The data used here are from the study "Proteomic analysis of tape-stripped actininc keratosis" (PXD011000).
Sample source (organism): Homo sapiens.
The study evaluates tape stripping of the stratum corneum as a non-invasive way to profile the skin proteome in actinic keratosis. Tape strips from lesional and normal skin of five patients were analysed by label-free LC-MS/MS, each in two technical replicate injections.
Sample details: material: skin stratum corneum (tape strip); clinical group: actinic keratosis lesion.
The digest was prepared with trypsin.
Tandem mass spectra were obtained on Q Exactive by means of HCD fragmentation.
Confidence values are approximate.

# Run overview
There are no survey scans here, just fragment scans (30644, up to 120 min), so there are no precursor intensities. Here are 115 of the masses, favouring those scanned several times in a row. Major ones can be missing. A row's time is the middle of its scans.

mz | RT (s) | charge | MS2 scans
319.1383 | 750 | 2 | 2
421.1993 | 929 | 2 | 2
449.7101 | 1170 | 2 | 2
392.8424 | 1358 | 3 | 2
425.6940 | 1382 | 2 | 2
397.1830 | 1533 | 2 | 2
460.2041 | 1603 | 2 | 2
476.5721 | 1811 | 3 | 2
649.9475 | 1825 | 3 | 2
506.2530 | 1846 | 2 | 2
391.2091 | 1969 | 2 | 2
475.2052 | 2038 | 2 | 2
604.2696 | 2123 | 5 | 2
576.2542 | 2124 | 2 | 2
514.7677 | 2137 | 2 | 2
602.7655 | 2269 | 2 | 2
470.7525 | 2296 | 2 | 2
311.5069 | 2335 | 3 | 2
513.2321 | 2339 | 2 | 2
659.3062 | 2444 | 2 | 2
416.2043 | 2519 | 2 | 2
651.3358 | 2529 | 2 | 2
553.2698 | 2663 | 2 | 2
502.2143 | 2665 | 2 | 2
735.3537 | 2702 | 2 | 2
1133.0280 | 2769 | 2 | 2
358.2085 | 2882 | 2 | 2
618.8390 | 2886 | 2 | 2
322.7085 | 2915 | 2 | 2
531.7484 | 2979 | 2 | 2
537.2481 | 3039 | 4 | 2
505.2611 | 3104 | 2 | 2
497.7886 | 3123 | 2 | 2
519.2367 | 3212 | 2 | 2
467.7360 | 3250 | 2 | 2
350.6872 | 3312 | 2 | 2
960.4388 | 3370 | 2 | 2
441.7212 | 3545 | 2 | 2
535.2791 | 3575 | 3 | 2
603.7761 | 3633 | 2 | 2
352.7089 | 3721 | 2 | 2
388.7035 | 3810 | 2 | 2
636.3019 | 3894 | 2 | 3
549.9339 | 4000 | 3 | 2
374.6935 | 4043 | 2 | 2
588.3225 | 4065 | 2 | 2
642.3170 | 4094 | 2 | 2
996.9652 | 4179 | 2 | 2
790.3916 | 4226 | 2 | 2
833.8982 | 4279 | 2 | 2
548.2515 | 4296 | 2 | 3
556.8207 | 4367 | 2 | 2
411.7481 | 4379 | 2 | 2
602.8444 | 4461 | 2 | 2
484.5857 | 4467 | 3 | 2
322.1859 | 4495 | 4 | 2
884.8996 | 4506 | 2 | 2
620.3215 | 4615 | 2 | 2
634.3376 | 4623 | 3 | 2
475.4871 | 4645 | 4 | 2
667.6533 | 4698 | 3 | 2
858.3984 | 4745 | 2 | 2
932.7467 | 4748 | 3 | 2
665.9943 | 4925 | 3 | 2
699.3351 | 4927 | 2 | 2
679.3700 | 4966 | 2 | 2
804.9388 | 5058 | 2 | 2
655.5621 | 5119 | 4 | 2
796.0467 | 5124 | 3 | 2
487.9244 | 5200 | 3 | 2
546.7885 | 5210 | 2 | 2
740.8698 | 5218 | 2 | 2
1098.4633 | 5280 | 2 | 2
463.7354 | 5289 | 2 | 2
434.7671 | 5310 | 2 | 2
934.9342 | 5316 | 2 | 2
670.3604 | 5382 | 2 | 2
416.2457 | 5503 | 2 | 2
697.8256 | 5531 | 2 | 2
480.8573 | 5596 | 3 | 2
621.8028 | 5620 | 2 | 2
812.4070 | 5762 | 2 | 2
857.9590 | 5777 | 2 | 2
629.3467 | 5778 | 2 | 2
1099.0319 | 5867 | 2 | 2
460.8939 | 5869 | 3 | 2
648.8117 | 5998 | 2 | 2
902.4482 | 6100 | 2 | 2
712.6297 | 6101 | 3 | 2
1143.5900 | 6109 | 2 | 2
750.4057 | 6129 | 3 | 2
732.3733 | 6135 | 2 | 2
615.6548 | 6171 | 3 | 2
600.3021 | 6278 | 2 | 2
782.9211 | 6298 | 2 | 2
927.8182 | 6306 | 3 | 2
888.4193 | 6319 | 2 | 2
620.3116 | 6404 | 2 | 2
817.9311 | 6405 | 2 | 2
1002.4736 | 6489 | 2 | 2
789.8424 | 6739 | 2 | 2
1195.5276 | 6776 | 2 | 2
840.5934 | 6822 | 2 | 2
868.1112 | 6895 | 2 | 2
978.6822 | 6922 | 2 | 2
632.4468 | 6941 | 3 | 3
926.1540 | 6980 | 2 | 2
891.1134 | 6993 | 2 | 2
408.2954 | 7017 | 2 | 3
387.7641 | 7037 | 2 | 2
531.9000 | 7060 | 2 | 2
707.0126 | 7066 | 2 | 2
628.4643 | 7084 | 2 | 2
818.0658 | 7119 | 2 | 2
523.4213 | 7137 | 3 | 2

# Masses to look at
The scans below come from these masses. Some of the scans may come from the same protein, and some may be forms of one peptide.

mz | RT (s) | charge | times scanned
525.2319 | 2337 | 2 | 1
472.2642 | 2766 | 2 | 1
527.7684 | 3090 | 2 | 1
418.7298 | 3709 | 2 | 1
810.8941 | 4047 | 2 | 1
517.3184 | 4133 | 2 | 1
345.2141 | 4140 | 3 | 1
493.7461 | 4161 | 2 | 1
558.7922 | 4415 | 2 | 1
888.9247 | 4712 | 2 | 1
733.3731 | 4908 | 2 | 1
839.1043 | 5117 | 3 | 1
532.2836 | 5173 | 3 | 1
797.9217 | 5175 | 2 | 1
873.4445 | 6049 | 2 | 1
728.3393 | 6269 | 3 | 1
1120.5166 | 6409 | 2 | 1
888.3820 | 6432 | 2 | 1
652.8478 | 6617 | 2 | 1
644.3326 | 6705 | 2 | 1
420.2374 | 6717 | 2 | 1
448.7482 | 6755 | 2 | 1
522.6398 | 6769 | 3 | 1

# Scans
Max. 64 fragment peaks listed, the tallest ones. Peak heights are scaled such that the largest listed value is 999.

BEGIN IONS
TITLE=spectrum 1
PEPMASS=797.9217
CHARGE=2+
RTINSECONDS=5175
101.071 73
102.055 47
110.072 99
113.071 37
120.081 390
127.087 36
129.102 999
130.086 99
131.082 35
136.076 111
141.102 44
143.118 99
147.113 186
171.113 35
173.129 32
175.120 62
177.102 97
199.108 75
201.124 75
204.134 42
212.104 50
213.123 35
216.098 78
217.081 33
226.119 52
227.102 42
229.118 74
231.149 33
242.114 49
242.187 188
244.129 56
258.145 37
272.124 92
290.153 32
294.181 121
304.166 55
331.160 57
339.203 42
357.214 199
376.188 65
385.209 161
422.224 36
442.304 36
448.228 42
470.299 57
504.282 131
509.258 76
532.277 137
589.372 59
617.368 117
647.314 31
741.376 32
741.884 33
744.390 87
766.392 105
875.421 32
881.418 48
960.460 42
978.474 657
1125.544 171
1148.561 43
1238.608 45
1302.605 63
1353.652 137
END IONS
Best candidate: IKDLFPDGSISSSTK (near certain)
Fragment ions:
- 120.081: imm F
- 129.102: y1-H2O+
- 130.086: y1-NH3+
- 147.113: y1+
- 173.129: int SI-CO
- 201.124: int SI
- 229.118: int DL
- 242.187: b2+
- 244.129: int KD
- 258.145: int GSI
- 339.203: b3-H2O+
- 357.214: b3+
- 376.188: int DLF
- 422.224: y4+
- 442.304: a4+
- 470.299: b4+
- 504.282: int KDLF
- 509.258: y5+
- 589.372: a5+
- 617.368: b5+
- 741.376: y14++
- 741.884: y14++ M+1
- 766.392: y8+
- 881.418: y9+
- 960.460: y10-H2O+
- 978.474: y10+
- 1125.544: y11+
- 1353.652: y13+

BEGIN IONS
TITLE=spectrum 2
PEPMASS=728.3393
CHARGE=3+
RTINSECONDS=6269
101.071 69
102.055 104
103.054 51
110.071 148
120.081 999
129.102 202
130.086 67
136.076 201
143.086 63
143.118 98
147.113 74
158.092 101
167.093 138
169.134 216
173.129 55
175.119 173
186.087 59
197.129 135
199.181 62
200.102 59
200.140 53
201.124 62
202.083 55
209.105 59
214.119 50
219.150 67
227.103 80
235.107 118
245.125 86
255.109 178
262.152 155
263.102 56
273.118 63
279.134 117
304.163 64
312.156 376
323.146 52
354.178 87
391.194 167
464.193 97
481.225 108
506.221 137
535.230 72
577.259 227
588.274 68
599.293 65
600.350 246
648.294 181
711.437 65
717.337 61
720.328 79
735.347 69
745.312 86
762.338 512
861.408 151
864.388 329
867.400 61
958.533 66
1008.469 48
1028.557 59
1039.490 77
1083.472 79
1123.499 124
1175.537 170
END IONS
Best candidate: YYHASLEPVDFVNAADESR (near certain)
Fragment ions:
- 102.055: imm E
- 110.071: imm H
- 120.081: imm F
- 136.076: imm Y
- 158.092: y1-NH3+
- 169.134: int PV-CO
- 173.129: int SL-CO
- 175.119: y1+
- 186.087: int NA
- 197.129: int PV
- 201.124: int SL
- 209.105: int HA
- 214.119: int VN
- 227.103: int EP
- 235.107: int DF-CO
- 245.125: y2-NH3+
- 262.152: y2+
- 263.102: int DF
- 312.156: int PVD
- 391.194: y3+
- 464.193: b3+
- 481.225: b8++
- 506.221: y4+
- 535.230: b4+
- 577.259: y5+
- 588.274: b10++
- 648.294: y6+
- 717.337: b6-H2O+
- 735.347: b6+
- 745.312: y7-NH3+
- 762.338: y7+
- 861.408: y8+
- 864.388: b7+
- 1008.469: y9+
- 1123.499: y10+
- 1175.537: b10+

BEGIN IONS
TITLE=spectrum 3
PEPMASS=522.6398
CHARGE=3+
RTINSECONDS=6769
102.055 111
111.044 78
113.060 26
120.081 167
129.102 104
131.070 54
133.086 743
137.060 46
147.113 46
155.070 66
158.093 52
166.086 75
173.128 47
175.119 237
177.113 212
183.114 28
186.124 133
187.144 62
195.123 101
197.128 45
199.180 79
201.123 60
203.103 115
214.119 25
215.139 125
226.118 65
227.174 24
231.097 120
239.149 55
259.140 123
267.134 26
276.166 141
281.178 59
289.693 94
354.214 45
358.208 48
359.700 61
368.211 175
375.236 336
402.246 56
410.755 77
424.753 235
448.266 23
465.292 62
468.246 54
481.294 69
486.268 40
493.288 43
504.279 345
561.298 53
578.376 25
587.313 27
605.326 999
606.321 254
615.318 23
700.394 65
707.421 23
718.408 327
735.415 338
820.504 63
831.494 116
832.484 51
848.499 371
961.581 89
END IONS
Best candidate: [Carbamidomethyl]-KGHILELLTEVTR (likely); or KGH[Carbamidomethyl]ILELLTEVTR (long shot)
These differ only in where the modification sits.
Fragment ions (top candidate):
- 102.055: imm E
- 158.093: y1-NH3+
- 173.128: int VT-CO
- 175.119: y1+
- 183.114: int VT-H2O
- 186.124: b1+
- 187.144: int LT-CO
- 197.128: int LT-H2O
- 199.180: int IL-CO
- 201.123: int VT
- 203.103: int TE-CO
- 215.139: int LT
- 226.118: b2-NH3+
- 227.174: int IL
- 231.097: int TE
- 259.140: y2-NH3+
- 276.166: y2+
- 358.208: y3-NH3+
- 359.700: b6-NH3++
- 368.211: b6++
- 375.236: y3+
- 424.753: b7++
- 465.292: a4+
- 481.294: b8++
- 486.268: y4-H2O+
- 493.288: b4+
- 504.279: y4+
- 587.313: y5-H2O+
- 605.326: y5+
- 700.394: y6-H2O+
- 707.421: a6+
- 718.408: y6+
- 735.415: b6+
- 820.504: a7+
- 831.494: y7+
- 848.499: b7+
- 961.581: b8+

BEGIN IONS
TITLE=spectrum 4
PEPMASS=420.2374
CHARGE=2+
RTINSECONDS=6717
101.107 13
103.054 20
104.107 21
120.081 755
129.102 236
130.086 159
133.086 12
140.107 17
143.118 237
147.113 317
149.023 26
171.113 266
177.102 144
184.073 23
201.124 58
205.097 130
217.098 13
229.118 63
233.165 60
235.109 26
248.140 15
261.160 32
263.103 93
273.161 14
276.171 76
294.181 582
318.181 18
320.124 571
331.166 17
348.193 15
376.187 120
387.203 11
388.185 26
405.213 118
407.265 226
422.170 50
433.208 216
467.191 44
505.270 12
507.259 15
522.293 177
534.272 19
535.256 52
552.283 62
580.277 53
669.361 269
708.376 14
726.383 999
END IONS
Best candidate: LGFDLFK (near certain)
Fragment ions:
- 101.107: imm K
- 120.081: imm F
- 129.102: y1-H2O+
- 130.086: y1-NH3+
- 143.118: a2+
- 147.113: y1+
- 171.113: b2+
- 177.102: int GF-CO
- 201.124: int DL-CO
- 205.097: int GF
- 229.118: int DL
- 233.165: int LF-CO
- 235.109: int FD-CO
- 261.160: int LF
- 263.103: int FD
- 276.171: y2-H2O+
- 294.181: y2+
- 318.181: b3+
- 320.124: int GFD
- 376.187: int FDL
- 405.213: a4+
- 407.265: y3+
- 433.208: b4+
- 505.270: y4-NH3+
- 522.293: y4+
- 669.361: y5+
- 708.376: y6-H2O+
- 726.383: y6+

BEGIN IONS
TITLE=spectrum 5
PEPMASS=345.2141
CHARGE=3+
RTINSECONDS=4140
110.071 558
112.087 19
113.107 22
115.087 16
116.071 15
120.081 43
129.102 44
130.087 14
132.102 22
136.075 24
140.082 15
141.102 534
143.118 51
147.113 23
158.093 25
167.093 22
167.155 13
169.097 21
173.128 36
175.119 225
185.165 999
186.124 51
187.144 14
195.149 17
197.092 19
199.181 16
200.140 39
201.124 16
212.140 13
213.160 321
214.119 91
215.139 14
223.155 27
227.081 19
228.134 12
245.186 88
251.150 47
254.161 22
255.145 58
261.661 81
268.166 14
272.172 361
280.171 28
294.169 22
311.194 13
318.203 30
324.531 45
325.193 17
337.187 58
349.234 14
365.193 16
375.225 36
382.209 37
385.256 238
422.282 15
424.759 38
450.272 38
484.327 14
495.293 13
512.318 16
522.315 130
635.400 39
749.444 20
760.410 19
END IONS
Best candidate: [Carbamidomethyl]-KVNLHLPR (very likely)
Fragment ions:
- 110.071: imm H
- 112.087: imm R-NH3
- 158.093: y1-NH3+
- 175.119: y1+
- 186.124: b1+
- 254.161: y2-H2O+
- 255.145: y2-NH3+
- 261.661: y4++
- 268.166: b2-NH3+
- 272.172: y2+
- 318.203: y5++
- 325.193: b5++
- 365.193: int NLH
- 375.225: y6++
- 382.209: b3-NH3+
- 385.256: y3+
- 424.759: y7++
- 484.327: a4+
- 495.293: b4-NH3+
- 512.318: b4+
- 522.315: y4+
- 635.400: y5+
- 749.444: y6+

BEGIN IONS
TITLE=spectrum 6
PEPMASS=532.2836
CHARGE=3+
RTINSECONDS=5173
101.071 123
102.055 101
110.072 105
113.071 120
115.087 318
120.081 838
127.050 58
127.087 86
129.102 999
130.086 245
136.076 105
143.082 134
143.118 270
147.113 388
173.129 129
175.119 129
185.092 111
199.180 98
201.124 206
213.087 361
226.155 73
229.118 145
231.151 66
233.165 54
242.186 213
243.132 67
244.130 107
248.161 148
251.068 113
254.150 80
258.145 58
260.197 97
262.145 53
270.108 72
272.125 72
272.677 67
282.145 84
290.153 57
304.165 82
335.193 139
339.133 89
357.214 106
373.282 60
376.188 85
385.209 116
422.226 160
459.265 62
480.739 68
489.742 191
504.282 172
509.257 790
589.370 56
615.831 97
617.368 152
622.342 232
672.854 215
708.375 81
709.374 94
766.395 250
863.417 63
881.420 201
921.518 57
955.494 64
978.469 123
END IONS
Same neutral mass as scan 1, at another charge and at about the same time. The peaks in common include that scan's b3+, b5+, y1+, y4+, y5+, y8+, y9+ and y10+.
Best candidate: IKDLFPDGSISSSTK (near certain)
Fragment ions:
- 120.081: imm F
- 129.102: y1-H2O+
- 130.086: y1-NH3+
- 147.113: y1+
- 173.129: int SI-CO
- 185.092: int PD-CO
- 201.124: int SI
- 213.087: int PD
- 229.118: int DL
- 242.186: b2+
- 244.130: int KD
- 248.161: y2+
- 258.145: int GSI
- 270.108: int PDG
- 335.193: y3+
- 357.214: b3+
- 376.188: int DLF
- 422.226: y4+
- 480.739: y10-H2O++
- 489.742: y10++
- 504.282: int KDLF
- 509.257: y5+
- 589.370: a5+
- 617.368: b5+
- 622.342: y6+
- 709.374: y7+
- 766.395: y8+
- 863.417: y9-H2O+
- 881.420: y9+
- 955.494: b9-H2O+
- 978.469: y10+

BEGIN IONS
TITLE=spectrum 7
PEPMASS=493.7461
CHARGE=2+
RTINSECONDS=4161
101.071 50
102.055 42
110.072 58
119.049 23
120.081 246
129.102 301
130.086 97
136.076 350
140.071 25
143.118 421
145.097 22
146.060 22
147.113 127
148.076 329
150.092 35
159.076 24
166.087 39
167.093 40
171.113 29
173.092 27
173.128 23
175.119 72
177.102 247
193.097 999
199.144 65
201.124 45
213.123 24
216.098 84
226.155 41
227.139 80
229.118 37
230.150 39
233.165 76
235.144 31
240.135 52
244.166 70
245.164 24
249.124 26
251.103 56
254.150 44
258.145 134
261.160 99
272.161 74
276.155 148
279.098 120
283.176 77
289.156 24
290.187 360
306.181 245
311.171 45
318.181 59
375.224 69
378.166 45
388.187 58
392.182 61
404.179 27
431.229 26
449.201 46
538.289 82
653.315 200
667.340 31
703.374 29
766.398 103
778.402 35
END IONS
Best candidate: [Carbamidomethyl]-YLDYVEK (very likely)
Fragment ions:
- 102.055: imm E
- 129.102: y1-H2O+
- 130.086: y1-NH3+
- 136.076: imm Y
- 147.113: y1+
- 193.097: a1+
- 258.145: y2-H2O+
- 276.155: y2+
- 306.181: a2+
- 375.224: y3+
- 378.166: int DYV
- 392.182: int LDY
- 449.201: b3+
- 538.289: y4+
- 653.315: y5+
- 766.398: y6+

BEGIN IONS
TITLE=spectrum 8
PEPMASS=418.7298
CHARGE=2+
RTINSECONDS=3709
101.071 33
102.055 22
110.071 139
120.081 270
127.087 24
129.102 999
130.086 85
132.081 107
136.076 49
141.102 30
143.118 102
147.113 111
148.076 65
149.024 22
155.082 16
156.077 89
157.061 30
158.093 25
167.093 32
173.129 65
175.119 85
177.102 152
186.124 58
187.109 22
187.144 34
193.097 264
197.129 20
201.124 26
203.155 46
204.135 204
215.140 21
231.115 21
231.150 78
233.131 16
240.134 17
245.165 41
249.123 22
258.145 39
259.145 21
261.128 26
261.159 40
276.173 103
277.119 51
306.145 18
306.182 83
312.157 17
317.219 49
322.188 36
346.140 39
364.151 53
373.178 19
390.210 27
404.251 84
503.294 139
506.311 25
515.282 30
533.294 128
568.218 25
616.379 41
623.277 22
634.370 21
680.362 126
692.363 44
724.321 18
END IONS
Best candidate: [Carbamidomethyl]-VFESIGK (very likely)
Fragment ions:
- 102.055: imm E
- 120.081: imm F
- 129.102: a1+
- 130.086: y1-NH3+
- 147.113: y1+
- 173.129: int SI-CO
- 186.124: y2-H2O+
- 187.109: y2-NH3+
- 201.124: int SI
- 204.135: y2+
- 249.123: int FE-CO
- 258.145: y5-H2O++
- 276.173: a2+
- 277.119: int FE
- 317.219: y3+
- 346.140: int FES-H2O
- 364.151: int FES
- 404.251: y4+
- 515.282: y5-H2O+
- 533.294: y5+
- 680.362: y6+

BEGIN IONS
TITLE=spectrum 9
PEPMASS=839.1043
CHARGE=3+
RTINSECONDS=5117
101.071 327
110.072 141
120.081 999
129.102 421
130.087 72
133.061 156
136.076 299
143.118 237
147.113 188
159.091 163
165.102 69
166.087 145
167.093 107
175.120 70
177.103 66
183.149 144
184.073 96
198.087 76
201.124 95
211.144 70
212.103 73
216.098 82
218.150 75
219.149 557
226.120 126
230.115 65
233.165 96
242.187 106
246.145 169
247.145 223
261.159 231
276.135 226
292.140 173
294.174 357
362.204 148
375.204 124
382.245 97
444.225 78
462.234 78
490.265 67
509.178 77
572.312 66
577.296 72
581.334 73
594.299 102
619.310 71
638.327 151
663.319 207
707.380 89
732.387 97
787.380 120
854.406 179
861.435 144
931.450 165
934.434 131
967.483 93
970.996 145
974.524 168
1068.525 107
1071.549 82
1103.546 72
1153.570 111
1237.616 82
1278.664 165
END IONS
Best candidate: VFQSLPH[Carbamidomethyl]ENKPLTLSNYQTNK (likely); or VFQSLPHE[Carbamidomethyl]NKPLTLSNYQTNK (long shot); or VFQSLPHENK[Carbamidomethyl]PLTLSNYQTNK (long shot)
These differ only in where the modification sits.
Fragment ions (top candidate):
- 101.071: imm Q
- 110.072: imm H
- 120.081: imm F
- 129.102: y1-H2O+
- 130.087: y1-NH3+
- 136.076: imm Y
- 147.113: y1+
- 183.149: int LP-CO
- 198.087: int QS-H2O
- 201.124: int SL
- 211.144: int LP
- 212.103: int QT-H2O
- 216.098: int QS
- 219.149: a2+
- 230.115: int QT
- 247.145: b2+
- 261.159: y2+
- 276.135: int FQ
- 292.140: int PH[Carbamidomethyl]
- 362.204: y3+
- 375.204: b3+
- 444.225: b4-H2O+
- 462.234: b4+
- 490.265: y4+
- 619.310: b10++
- 663.319: int PH[Carbamidomethyl]ENK
- 854.406: y7+
- 967.483: y8+
- 970.996: y16++
- 1068.525: y9+
- 1237.616: b10+
- 1278.664: y11+

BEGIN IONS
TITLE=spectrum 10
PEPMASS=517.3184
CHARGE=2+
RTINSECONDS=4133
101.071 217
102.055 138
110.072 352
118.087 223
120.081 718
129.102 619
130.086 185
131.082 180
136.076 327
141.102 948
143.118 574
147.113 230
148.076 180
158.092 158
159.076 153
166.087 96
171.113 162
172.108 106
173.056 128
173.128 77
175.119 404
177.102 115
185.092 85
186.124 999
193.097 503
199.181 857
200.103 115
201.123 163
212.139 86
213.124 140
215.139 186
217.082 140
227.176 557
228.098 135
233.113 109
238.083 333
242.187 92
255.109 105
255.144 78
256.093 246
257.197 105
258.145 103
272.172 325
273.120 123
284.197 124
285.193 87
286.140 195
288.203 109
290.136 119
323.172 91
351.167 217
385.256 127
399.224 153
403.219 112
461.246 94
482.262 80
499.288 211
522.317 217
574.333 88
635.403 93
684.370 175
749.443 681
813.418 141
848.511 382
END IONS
The same neutral mass as scan 5, at another charge and at about the same time. Recurring here: that scan's b1+, y1+, y2+, y3+, y4+, y5+ and y6+.
Best candidate: [Carbamidomethyl]-KVNLHLPR (very likely); or K[Carbamidomethyl]VNLHLPR (long shot)
These differ only in where the modification sits.
Fragment ions (top candidate):
- 110.072: imm H
- 158.092: y1-NH3+
- 175.119: y1+
- 186.124: b1+
- 255.144: y2-NH3+
- 257.197: a2+
- 272.172: y2+
- 285.193: b2+
- 385.256: y3+
- 522.317: y4+
- 635.403: y5+
- 749.443: y6+
- 848.511: y7+

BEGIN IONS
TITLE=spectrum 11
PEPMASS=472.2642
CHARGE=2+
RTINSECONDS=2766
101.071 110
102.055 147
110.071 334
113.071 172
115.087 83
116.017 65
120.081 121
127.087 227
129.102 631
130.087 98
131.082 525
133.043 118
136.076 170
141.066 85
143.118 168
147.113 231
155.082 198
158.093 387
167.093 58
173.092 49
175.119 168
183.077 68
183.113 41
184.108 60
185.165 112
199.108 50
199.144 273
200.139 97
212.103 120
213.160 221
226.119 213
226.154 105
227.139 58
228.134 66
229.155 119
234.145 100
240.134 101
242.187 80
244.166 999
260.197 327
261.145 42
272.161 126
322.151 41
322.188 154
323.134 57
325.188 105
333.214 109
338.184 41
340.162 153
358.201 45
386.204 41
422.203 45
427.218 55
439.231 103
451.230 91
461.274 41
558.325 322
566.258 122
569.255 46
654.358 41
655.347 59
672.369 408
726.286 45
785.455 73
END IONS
Best candidate: [Carbamidomethyl]-TINPQVSK (likely)
Fragment ions:
- 101.071: imm Q
- 129.102: y1-H2O+
- 130.087: y1-NH3+
- 131.082: a1+
- 147.113: y1+
- 234.145: y2+
- 244.166: a2+
- 272.161: b2+
- 325.188: int INP
- 333.214: y3+
- 340.162: int NPQ
- 386.204: b3+
- 439.231: int NPQV
- 461.274: y4+
- 558.325: y5+
- 654.358: y6-H2O+
- 655.347: y6-NH3+
- 672.369: y6+
- 785.455: y7+

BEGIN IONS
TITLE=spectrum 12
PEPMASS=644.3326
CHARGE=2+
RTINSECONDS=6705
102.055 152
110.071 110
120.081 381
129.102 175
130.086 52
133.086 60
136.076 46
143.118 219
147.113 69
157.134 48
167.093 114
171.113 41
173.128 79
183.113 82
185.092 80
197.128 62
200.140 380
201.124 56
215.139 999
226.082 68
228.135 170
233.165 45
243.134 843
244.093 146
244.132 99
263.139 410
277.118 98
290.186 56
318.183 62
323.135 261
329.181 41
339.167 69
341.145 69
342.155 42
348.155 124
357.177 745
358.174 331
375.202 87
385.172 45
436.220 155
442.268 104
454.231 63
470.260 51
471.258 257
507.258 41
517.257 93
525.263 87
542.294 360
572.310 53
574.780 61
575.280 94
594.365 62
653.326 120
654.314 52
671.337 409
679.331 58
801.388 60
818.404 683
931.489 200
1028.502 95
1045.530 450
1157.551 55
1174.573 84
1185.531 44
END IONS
Best candidate: LENLFEALNN[Ammonia-loss]K (toss-up); or LENLFEALN[Ammonia-loss]NK (long shot)
These differ only in where the modification sits.
Fragment ions (top candidate):
- 102.055: imm E
- 120.081: imm F
- 129.102: y1-H2O+
- 130.086: y1-NH3+
- 147.113: y1+
- 200.140: int NL-CO
- 215.139: a2+
- 226.082: int EN-H2O
- 228.135: int NL
- 243.134: b2+
- 244.093: int EN
- 244.132: y2+
- 263.139: y5-NH3++
- 277.118: int FE
- 329.181: a3+
- 339.167: b3-H2O+
- 341.145: y3-NH3+
- 348.155: int FEA
- 357.177: b3+
- 358.174: y3+
- 375.202: int NLF
- 442.268: a4+
- 454.231: y4-NH3+
- 470.260: b4+
- 471.258: y4+
- 525.263: y5-NH3+
- 542.294: y5+
- 653.326: y6-H2O+
- 654.314: y6-NH3+
- 671.337: y6+
- 818.404: y7+
- 931.489: y8+
- 1028.502: y9-NH3+
- 1045.530: y9+
- 1157.551: y10-NH3+
- 1174.573: y10+

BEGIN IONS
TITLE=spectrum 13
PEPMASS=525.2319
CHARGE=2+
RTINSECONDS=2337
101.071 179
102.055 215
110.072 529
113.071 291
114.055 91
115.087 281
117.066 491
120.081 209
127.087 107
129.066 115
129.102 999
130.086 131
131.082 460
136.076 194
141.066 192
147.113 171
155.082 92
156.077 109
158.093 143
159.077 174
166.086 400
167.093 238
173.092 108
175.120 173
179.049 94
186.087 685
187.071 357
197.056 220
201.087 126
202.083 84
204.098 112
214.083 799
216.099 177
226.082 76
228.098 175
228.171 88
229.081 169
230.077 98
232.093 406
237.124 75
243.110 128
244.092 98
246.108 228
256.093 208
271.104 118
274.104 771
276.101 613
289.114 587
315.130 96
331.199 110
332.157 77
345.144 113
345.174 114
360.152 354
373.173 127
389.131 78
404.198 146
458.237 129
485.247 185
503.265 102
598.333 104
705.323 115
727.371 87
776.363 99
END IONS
Best candidate: [Carbamidomethyl]-TDASDVKPC[Carbamidomethyl] (very likely)
Fragment ions:
- 131.082: a1+
- 159.077: b1+
- 179.049: y1+
- 246.108: a2+
- 256.093: b2-H2O+
- 274.104: b2+
- 276.101: y2+
- 345.144: b3+
- 373.173: int ASDV
- 389.131: int DASD
- 404.198: y3+
- 503.265: y4+
- 705.323: y6+
- 776.363: y7+

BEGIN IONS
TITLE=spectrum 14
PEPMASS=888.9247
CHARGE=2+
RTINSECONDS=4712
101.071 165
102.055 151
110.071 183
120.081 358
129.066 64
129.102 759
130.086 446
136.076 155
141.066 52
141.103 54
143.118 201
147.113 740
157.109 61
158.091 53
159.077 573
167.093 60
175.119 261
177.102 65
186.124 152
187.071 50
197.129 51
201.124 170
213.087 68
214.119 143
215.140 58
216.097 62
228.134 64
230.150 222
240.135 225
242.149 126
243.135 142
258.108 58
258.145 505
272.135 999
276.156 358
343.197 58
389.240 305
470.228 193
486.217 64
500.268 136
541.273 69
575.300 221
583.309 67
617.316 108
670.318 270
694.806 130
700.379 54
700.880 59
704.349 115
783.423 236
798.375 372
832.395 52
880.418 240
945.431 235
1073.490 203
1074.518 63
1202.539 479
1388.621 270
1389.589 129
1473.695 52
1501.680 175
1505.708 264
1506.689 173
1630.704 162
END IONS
Best candidate: RDPTAEQFQEE[Carbamidomethyl]LEK (very likely)
Fragment ions:
- 101.071: imm Q
- 102.055: imm E
- 120.081: imm F
- 129.102: y1-H2O+
- 130.086: y1-NH3+
- 147.113: y1+
- 213.087: int DP
- 215.140: int LE-CO
- 243.135: int LE
- 258.108: int EQ
- 258.145: y2-H2O+
- 272.135: b2+
- 276.156: y2+
- 389.240: y3+
- 470.228: b4+
- 541.273: b5+
- 575.300: y4+
- 670.318: b6+
- 694.806: b11++
- 704.349: y5+
- 798.375: b7+
- 832.395: y6+
- 880.418: p-NH3++
- 945.431: b8+
- 1073.490: b9+
- 1202.539: b10+
- 1388.621: b11+
- 1473.695: a12+
- 1501.680: b12+
- 1505.708: y12+
- 1630.704: b13+

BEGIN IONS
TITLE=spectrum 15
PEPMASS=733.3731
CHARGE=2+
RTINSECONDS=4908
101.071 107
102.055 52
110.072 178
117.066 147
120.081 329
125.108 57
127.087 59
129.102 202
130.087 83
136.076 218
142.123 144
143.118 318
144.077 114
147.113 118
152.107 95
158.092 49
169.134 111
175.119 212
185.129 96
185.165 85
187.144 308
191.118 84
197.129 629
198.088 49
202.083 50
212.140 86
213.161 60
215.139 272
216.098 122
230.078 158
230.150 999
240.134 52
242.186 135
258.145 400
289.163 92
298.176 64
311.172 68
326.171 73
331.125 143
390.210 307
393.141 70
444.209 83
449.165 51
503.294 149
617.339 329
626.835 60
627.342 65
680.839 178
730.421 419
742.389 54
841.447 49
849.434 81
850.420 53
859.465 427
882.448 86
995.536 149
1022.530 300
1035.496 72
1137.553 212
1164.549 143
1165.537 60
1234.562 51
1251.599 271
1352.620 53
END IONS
Best candidate: LTNDYELNITNR (very likely)
Fragment ions:
- 102.055: imm E
- 136.076: imm Y
- 158.092: y1-NH3+
- 175.119: y1+
- 187.144: a2+
- 197.129: b2-H2O+
- 198.088: int TN-H2O
- 202.083: int ND-CO
- 215.139: b2+
- 216.098: int TN
- 230.078: int ND
- 289.163: y2+
- 311.172: b3-H2O+
- 331.125: int TND
- 390.210: y3+
- 393.141: int NDY
- 444.209: b4+
- 503.294: y4+
- 617.339: y5+
- 730.421: y6+
- 841.447: y7-H2O+
- 859.465: y7+
- 1022.530: y8+
- 1137.553: y9+
- 1234.562: y10-NH3+
- 1251.599: y10+

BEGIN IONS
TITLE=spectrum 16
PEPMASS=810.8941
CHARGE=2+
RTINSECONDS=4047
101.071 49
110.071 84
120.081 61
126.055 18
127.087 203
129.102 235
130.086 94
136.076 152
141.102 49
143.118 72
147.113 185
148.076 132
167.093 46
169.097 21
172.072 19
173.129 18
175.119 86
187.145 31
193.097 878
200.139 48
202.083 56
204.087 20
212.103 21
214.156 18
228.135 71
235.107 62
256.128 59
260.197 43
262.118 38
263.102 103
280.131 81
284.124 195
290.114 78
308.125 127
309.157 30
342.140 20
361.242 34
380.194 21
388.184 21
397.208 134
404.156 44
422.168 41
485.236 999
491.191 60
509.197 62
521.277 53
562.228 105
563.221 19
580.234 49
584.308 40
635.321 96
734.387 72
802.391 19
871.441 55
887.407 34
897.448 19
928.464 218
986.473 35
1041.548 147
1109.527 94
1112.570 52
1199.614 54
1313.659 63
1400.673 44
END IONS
Best candidate: [Carbamidomethyl]-YSNSALGHVNC[Carbamidomethyl]TIK (very likely)
Fragment ions:
- 110.071: imm H
- 129.102: y1-H2O+
- 130.086: y1-NH3+
- 136.076: imm Y
- 147.113: y1+
- 193.097: a1+
- 202.083: int SN
- 260.197: y2+
- 280.131: a2+
- 290.114: b2-H2O+
- 308.125: b2+
- 361.242: y3+
- 404.156: b3-H2O+
- 422.168: b3+
- 491.191: b4-H2O+
- 509.197: b4+
- 521.277: y4+
- 562.228: b5-H2O+
- 580.234: b5+
- 635.321: y5+
- 734.387: y6+
- 802.391: p-NH3++
- 871.441: y7+
- 887.407: b8+
- 928.464: y8+
- 986.473: b9+
- 1041.548: y9+
- 1112.570: y10+
- 1199.614: y11+
- 1313.659: y12+
- 1400.673: y13+

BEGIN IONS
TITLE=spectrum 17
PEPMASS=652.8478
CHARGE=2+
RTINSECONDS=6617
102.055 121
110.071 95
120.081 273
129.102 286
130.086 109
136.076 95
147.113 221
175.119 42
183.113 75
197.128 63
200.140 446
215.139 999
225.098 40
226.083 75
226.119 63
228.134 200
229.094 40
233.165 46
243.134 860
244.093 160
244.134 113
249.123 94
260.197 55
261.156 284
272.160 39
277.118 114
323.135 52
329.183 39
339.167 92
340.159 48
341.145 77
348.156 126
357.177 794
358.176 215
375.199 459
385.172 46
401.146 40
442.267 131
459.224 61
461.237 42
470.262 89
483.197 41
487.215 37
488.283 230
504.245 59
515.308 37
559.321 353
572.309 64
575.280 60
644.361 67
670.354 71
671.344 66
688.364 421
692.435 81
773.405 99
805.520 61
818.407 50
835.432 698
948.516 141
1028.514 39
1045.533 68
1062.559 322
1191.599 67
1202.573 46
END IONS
Best candidate: LENLFEALNNK (near certain)
Fragment ions:
- 102.055: imm E
- 120.081: imm F
- 129.102: y1-H2O+
- 130.086: y1-NH3+
- 147.113: y1+
- 200.140: int NL-CO
- 215.139: a2+
- 226.083: int EN-H2O
- 228.134: int NL
- 229.094: int NN
- 243.134: b2+
- 244.093: int EN
- 249.123: int FE-CO
- 261.156: y2+
- 277.118: int FE
- 329.183: a3+
- 339.167: b3-H2O+
- 348.156: int FEA
- 357.177: b3+
- 358.176: y3-NH3+
- 375.199: y3+
- 442.267: a4+
- 461.237: int LFEA
- 470.262: b4+
- 488.283: y4+
- 504.245: int ENLF
- 559.321: y5+
- 670.354: y6-H2O+
- 688.364: y6+
- 818.407: y7-NH3+
- 835.432: y7+
- 948.516: y8+
- 1045.533: y9-NH3+
- 1062.559: y9+
- 1191.599: y10+

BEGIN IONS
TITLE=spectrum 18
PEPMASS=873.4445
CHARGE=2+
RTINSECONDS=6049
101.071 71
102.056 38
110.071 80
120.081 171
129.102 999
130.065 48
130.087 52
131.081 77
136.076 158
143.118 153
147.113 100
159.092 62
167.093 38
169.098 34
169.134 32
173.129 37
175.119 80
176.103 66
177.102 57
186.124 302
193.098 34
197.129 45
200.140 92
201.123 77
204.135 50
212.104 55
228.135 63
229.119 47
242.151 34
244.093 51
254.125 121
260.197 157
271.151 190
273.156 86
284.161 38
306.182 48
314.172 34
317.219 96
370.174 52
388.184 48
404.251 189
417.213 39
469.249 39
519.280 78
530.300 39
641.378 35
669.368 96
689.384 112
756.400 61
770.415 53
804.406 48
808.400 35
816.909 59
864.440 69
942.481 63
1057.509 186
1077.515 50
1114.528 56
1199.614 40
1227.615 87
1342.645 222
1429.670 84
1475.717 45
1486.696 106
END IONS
Best candidate: NRPTSISWDGLDSGKL (near certain)
Fragment ions:
- 159.092: imm W
- 254.125: b2-NH3+
- 260.197: y2+
- 271.151: b2+
- 273.156: int SGK
- 317.219: y3+
- 388.184: int DSGK
- 404.251: y4+
- 469.249: b4+
- 519.280: y5+
- 641.378: a6+
- 669.368: b6+
- 689.384: y7+
- 756.400: b7+
- 804.406: y8+
- 864.440: p-H2O++
- 942.481: b8+
- 1057.509: b9+
- 1077.515: y10+
- 1114.528: b10+
- 1199.614: a11+
- 1227.615: b11+
- 1342.645: b12+
- 1429.670: b13+
- 1486.696: b14+

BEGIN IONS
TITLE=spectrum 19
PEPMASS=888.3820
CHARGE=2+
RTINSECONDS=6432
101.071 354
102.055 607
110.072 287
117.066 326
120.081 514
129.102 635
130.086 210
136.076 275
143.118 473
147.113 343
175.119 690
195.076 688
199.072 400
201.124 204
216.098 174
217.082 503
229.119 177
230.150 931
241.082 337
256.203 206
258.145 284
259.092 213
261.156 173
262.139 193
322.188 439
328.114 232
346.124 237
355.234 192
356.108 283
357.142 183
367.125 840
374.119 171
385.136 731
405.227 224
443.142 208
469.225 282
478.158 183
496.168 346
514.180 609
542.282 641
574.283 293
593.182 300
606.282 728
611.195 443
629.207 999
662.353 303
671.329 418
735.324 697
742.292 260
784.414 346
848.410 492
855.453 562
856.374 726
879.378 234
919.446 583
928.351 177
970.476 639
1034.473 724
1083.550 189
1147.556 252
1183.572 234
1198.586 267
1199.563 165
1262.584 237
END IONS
Best candidate: EGS[Dehydrated]EEDLDALEHM[Oxidation]FR (toss-up); or E[Dehydrated]GSEEDLDALEHM[Oxidation]FR (long shot); or EGSE[Dehydrated]EDLDALEHM[Oxidation]FR (long shot); or EGSEE[Dehydrated]DLDALEHM[Oxidation]FR (long shot)
These differ only in where the modification sits.
Fragment ions (top candidate):
- 102.055: a1+
- 110.072: imm H
- 120.081: imm F
- 175.119: y1+
- 199.072: int S[Dehydrated]E
- 201.124: int DL-CO
- 229.119: int DL
- 241.082: int EE-H2O
- 259.092: int EE
- 322.188: y2+
- 328.114: int S[Dehydrated]EE
- 356.108: int EED-H2O
- 357.142: a4+
- 367.125: b4-H2O+
- 374.119: int EED
- 385.136: b4+
- 405.227: y3-CH4SO+
- 443.142: int S[Dehydrated]EED
- 469.225: y3+
- 496.168: b5-H2O+
- 514.180: b5+
- 542.282: y4-CH4SO+
- 574.283: y9++
- 606.282: y4+
- 611.195: b6-H2O+
- 629.207: b6+
- 671.329: y5-CH4SO+
- 735.324: y5+
- 742.292: b7+
- 784.414: y6-CH4SO+
- 848.410: y6+
- 855.453: y7-CH4SO+
- 879.378: p-H2O++
- 919.446: y7+
- 928.351: b9+
- 970.476: y8-CH4SO+
- 1034.473: y8+
- 1147.556: y9+
- 1198.586: y10-CH4SO+
- 1262.584: y10+

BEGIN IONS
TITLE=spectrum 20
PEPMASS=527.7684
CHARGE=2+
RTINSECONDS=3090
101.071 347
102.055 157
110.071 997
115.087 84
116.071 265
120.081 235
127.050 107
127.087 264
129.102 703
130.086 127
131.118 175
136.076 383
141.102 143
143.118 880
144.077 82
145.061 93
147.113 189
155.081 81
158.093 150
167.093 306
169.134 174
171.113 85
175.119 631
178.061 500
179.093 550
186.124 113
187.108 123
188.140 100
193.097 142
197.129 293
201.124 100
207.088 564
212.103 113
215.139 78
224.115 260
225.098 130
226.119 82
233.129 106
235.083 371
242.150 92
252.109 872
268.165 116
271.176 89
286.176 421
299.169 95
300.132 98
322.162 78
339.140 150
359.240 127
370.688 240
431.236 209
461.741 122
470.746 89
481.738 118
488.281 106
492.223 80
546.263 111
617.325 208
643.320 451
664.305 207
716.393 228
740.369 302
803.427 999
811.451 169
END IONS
Best candidate: [Carbamidomethyl]-GHSVEEALR (toss-up); or GH[Carbamidomethyl]SVEEALR (long shot)
These differ only in where the modification sits.
Fragment ions (top candidate):
- 102.055: imm E
- 110.071: imm H
- 158.093: y1-NH3+
- 175.119: y1+
- 224.115: a2+
- 252.109: b2+
- 271.176: y2-NH3+
- 339.140: b3+
- 359.240: y3+
- 461.741: y8-H2O++
- 470.746: y8++
- 488.281: y4+
- 617.325: y5+
- 716.393: y6+
- 803.427: y7+

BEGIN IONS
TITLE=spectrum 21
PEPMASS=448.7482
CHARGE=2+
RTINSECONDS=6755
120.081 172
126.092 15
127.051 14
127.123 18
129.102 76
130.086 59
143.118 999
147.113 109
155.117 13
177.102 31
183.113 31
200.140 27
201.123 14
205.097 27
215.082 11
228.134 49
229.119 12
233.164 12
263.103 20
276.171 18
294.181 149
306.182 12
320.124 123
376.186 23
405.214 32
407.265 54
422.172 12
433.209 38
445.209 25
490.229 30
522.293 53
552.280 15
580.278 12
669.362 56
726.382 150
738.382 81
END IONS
Against scan 4, the neutral mass is about 57.02 Da heavier. Shared peaks include that scan's y1+, y2+, y3+, y4+, y5+ and y6+. Moved by the same mass: scan 4's b2+ to 228.134, b4+ to 490.229.
Best candidate: [Carbamidomethyl]-LGFDLFK (very likely)
Fragment ions:
- 120.081: imm F
- 129.102: y1-H2O+
- 130.086: y1-NH3+
- 143.118: a1+
- 147.113: y1+
- 177.102: int GF-CO
- 200.140: a2+
- 201.123: int DL-CO
- 205.097: int GF
- 228.134: b2+
- 229.119: int DL
- 263.103: int FD
- 276.171: y2-H2O+
- 294.181: y2+
- 320.124: int GFD
- 376.186: int FDL
- 407.265: y3+
- 433.209: int GFDL
- 490.229: b4+
- 522.293: y4+
- 669.362: y5+
- 726.382: y6+

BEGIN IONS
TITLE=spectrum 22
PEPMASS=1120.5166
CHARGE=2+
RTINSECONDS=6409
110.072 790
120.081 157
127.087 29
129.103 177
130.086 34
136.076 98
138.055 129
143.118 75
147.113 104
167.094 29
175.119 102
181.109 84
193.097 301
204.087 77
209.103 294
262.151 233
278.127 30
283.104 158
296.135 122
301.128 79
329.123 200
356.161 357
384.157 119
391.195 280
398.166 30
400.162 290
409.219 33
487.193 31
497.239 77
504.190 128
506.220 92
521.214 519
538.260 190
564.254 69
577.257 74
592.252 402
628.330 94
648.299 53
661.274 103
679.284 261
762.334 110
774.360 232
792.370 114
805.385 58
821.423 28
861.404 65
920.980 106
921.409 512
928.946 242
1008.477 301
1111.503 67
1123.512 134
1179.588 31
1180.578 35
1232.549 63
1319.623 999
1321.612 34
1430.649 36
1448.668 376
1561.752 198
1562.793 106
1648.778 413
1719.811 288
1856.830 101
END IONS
Against scan 2, this peptide measures about 57.02 Da heavier. The peaks in common include scan 2's y3+, y4+, y5+, y6+, y7+, y8+, y9+ and y10+. Shifted by that mass: that scan's b3+ to 521.214, b4+ to 592.252, b6+ to 792.370, b7+ to 921.409, b10+ to 1232.549.
Best candidate: [Carbamidomethyl]-YYHASLEPVDFVNAADESR (likely)
Fragment ions:
- 110.072: imm H
- 120.081: imm F
- 136.076: imm Y
- 175.119: y1+
- 181.109: int HA-CO
- 193.097: a1+
- 209.103: int HA
- 262.151: y2+
- 278.127: int HAS-H2O
- 296.135: int HAS
- 301.128: int YH
- 356.161: a2+
- 384.157: b2+
- 391.195: y3+
- 409.219: int HASL
- 506.220: y4+
- 521.214: b3+
- 564.254: a4+
- 577.257: y5+
- 592.252: b4+
- 648.299: y6+
- 661.274: b5-H2O+
- 679.284: b5+
- 762.334: y7+
- 774.360: b6-H2O+
- 792.370: b6+
- 861.404: y8+
- 921.409: b7+
- 928.946: y17++
- 1008.477: y9+
- 1111.503: p-H2O++
- 1123.512: y10+
- 1232.549: b10+
- 1319.623: y12+
- 1430.649: y13-H2O+
- 1448.668: y13+
- 1561.752: y14+
- 1648.778: y15+
- 1719.811: y16+

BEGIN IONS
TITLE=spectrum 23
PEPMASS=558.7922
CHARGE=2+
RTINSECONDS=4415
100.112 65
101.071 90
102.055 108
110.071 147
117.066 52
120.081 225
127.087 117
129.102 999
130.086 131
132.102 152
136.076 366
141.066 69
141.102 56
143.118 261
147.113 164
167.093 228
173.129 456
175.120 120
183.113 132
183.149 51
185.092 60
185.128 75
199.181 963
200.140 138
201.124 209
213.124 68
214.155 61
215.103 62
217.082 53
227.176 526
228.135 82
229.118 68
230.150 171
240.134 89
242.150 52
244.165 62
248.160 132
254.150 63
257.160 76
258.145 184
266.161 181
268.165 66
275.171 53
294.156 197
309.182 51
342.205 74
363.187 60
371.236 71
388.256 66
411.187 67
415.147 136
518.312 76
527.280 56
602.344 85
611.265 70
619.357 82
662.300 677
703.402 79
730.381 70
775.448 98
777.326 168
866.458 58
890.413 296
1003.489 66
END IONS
Best candidate: ILLDPSDDTK (near certain)
Fragment ions:
- 129.102: y1-H2O+
- 130.086: y1-NH3+
- 147.113: y1+
- 199.181: a2+
- 227.176: b2+
- 230.150: y2-H2O+
- 248.160: y2+
- 342.205: int LLD
- 363.187: y3+
- 415.147: int DPSD
- 662.300: y6+
- 777.326: y7+
- 890.413: y8+
- 1003.489: y9+

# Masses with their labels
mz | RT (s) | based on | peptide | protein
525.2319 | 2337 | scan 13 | [Carbamidomethyl]-TDASDVKPC[Carbamidomethyl] | APOH
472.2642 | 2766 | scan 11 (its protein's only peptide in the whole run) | [Carbamidomethyl]-TINPQVSK (uncertain) | SCGB2A2, if the peptide is right (rests on one peptide)
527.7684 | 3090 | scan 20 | [Carbamidomethyl]-GHSVEEALR (uncertain) | EPPK1, if the peptide is right
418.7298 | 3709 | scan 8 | [Carbamidomethyl]-VFESIGK | PHB1
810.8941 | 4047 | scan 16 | [Carbamidomethyl]-YSNSALGHVNC[Carbamidomethyl]TIK | RTN4
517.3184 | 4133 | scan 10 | [Carbamidomethyl]-KVNLHLPR (site uncertain) | SERPINB13
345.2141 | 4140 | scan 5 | [Carbamidomethyl]-KVNLHLPR | SERPINB13
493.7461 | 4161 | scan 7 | [Carbamidomethyl]-YLDYVEK | SERPINB13
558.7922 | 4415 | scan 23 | ILLDPSDDTK | EPPK1
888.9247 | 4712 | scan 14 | RDPTAEQFQEE[Carbamidomethyl]LEK | CASP14
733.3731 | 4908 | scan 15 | LTNDYELNITNR | SERPINB13
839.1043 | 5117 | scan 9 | VFQSLPH[Carbamidomethyl]ENKPLTLSNYQTNK (site uncertain) | CSTB
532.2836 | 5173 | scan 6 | IKDLFPDGSISSSTK | SERPINB13
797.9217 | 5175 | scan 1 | IKDLFPDGSISSSTK | SERPINB13
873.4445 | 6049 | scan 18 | NRPTSISWDGLDSGKL | PEBP1
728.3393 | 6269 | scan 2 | YYHASLEPVDFVNAADESR | SERPINB13
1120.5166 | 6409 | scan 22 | [Carbamidomethyl]-YYHASLEPVDFVNAADESR (uncertain) | SERPINB13, if the peptide is right
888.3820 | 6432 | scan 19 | EGS[Dehydrated]EEDLDALEHM[Oxidation]FR (site uncertain) | CASP14
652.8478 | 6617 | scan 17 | LENLFEALNNK | CASP14
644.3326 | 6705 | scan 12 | LENLFEALNN[Ammonia-loss]K (only a guess) | CASP14, if the peptide is right
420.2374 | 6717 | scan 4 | LGFDLFK | SERPINB13
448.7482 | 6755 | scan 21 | [Carbamidomethyl]-LGFDLFK | SERPINB13
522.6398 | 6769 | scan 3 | [Carbamidomethyl]-KGHILELLTEVTR (uncertain) | CASP14, if the peptide is right

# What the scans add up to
- Scans 1, 2, 4, 5, 6, 7, 10, 15 and 21: 6 peptides of Serpin B13 (SERPINB13, Q9UIV8). These scans cover residues 11-17, 96-107, 120-145, 160-174 and 280-287 of its 391 residues. Scan 22 may belong here too.
- Scans 14, 17 and 19: 3 peptides of Caspase-14 (CASP14, P31944). These scans cover residues 30-44, 54-67 and 105-115 of its 242 residues. Scans 3 and 12 may belong here too.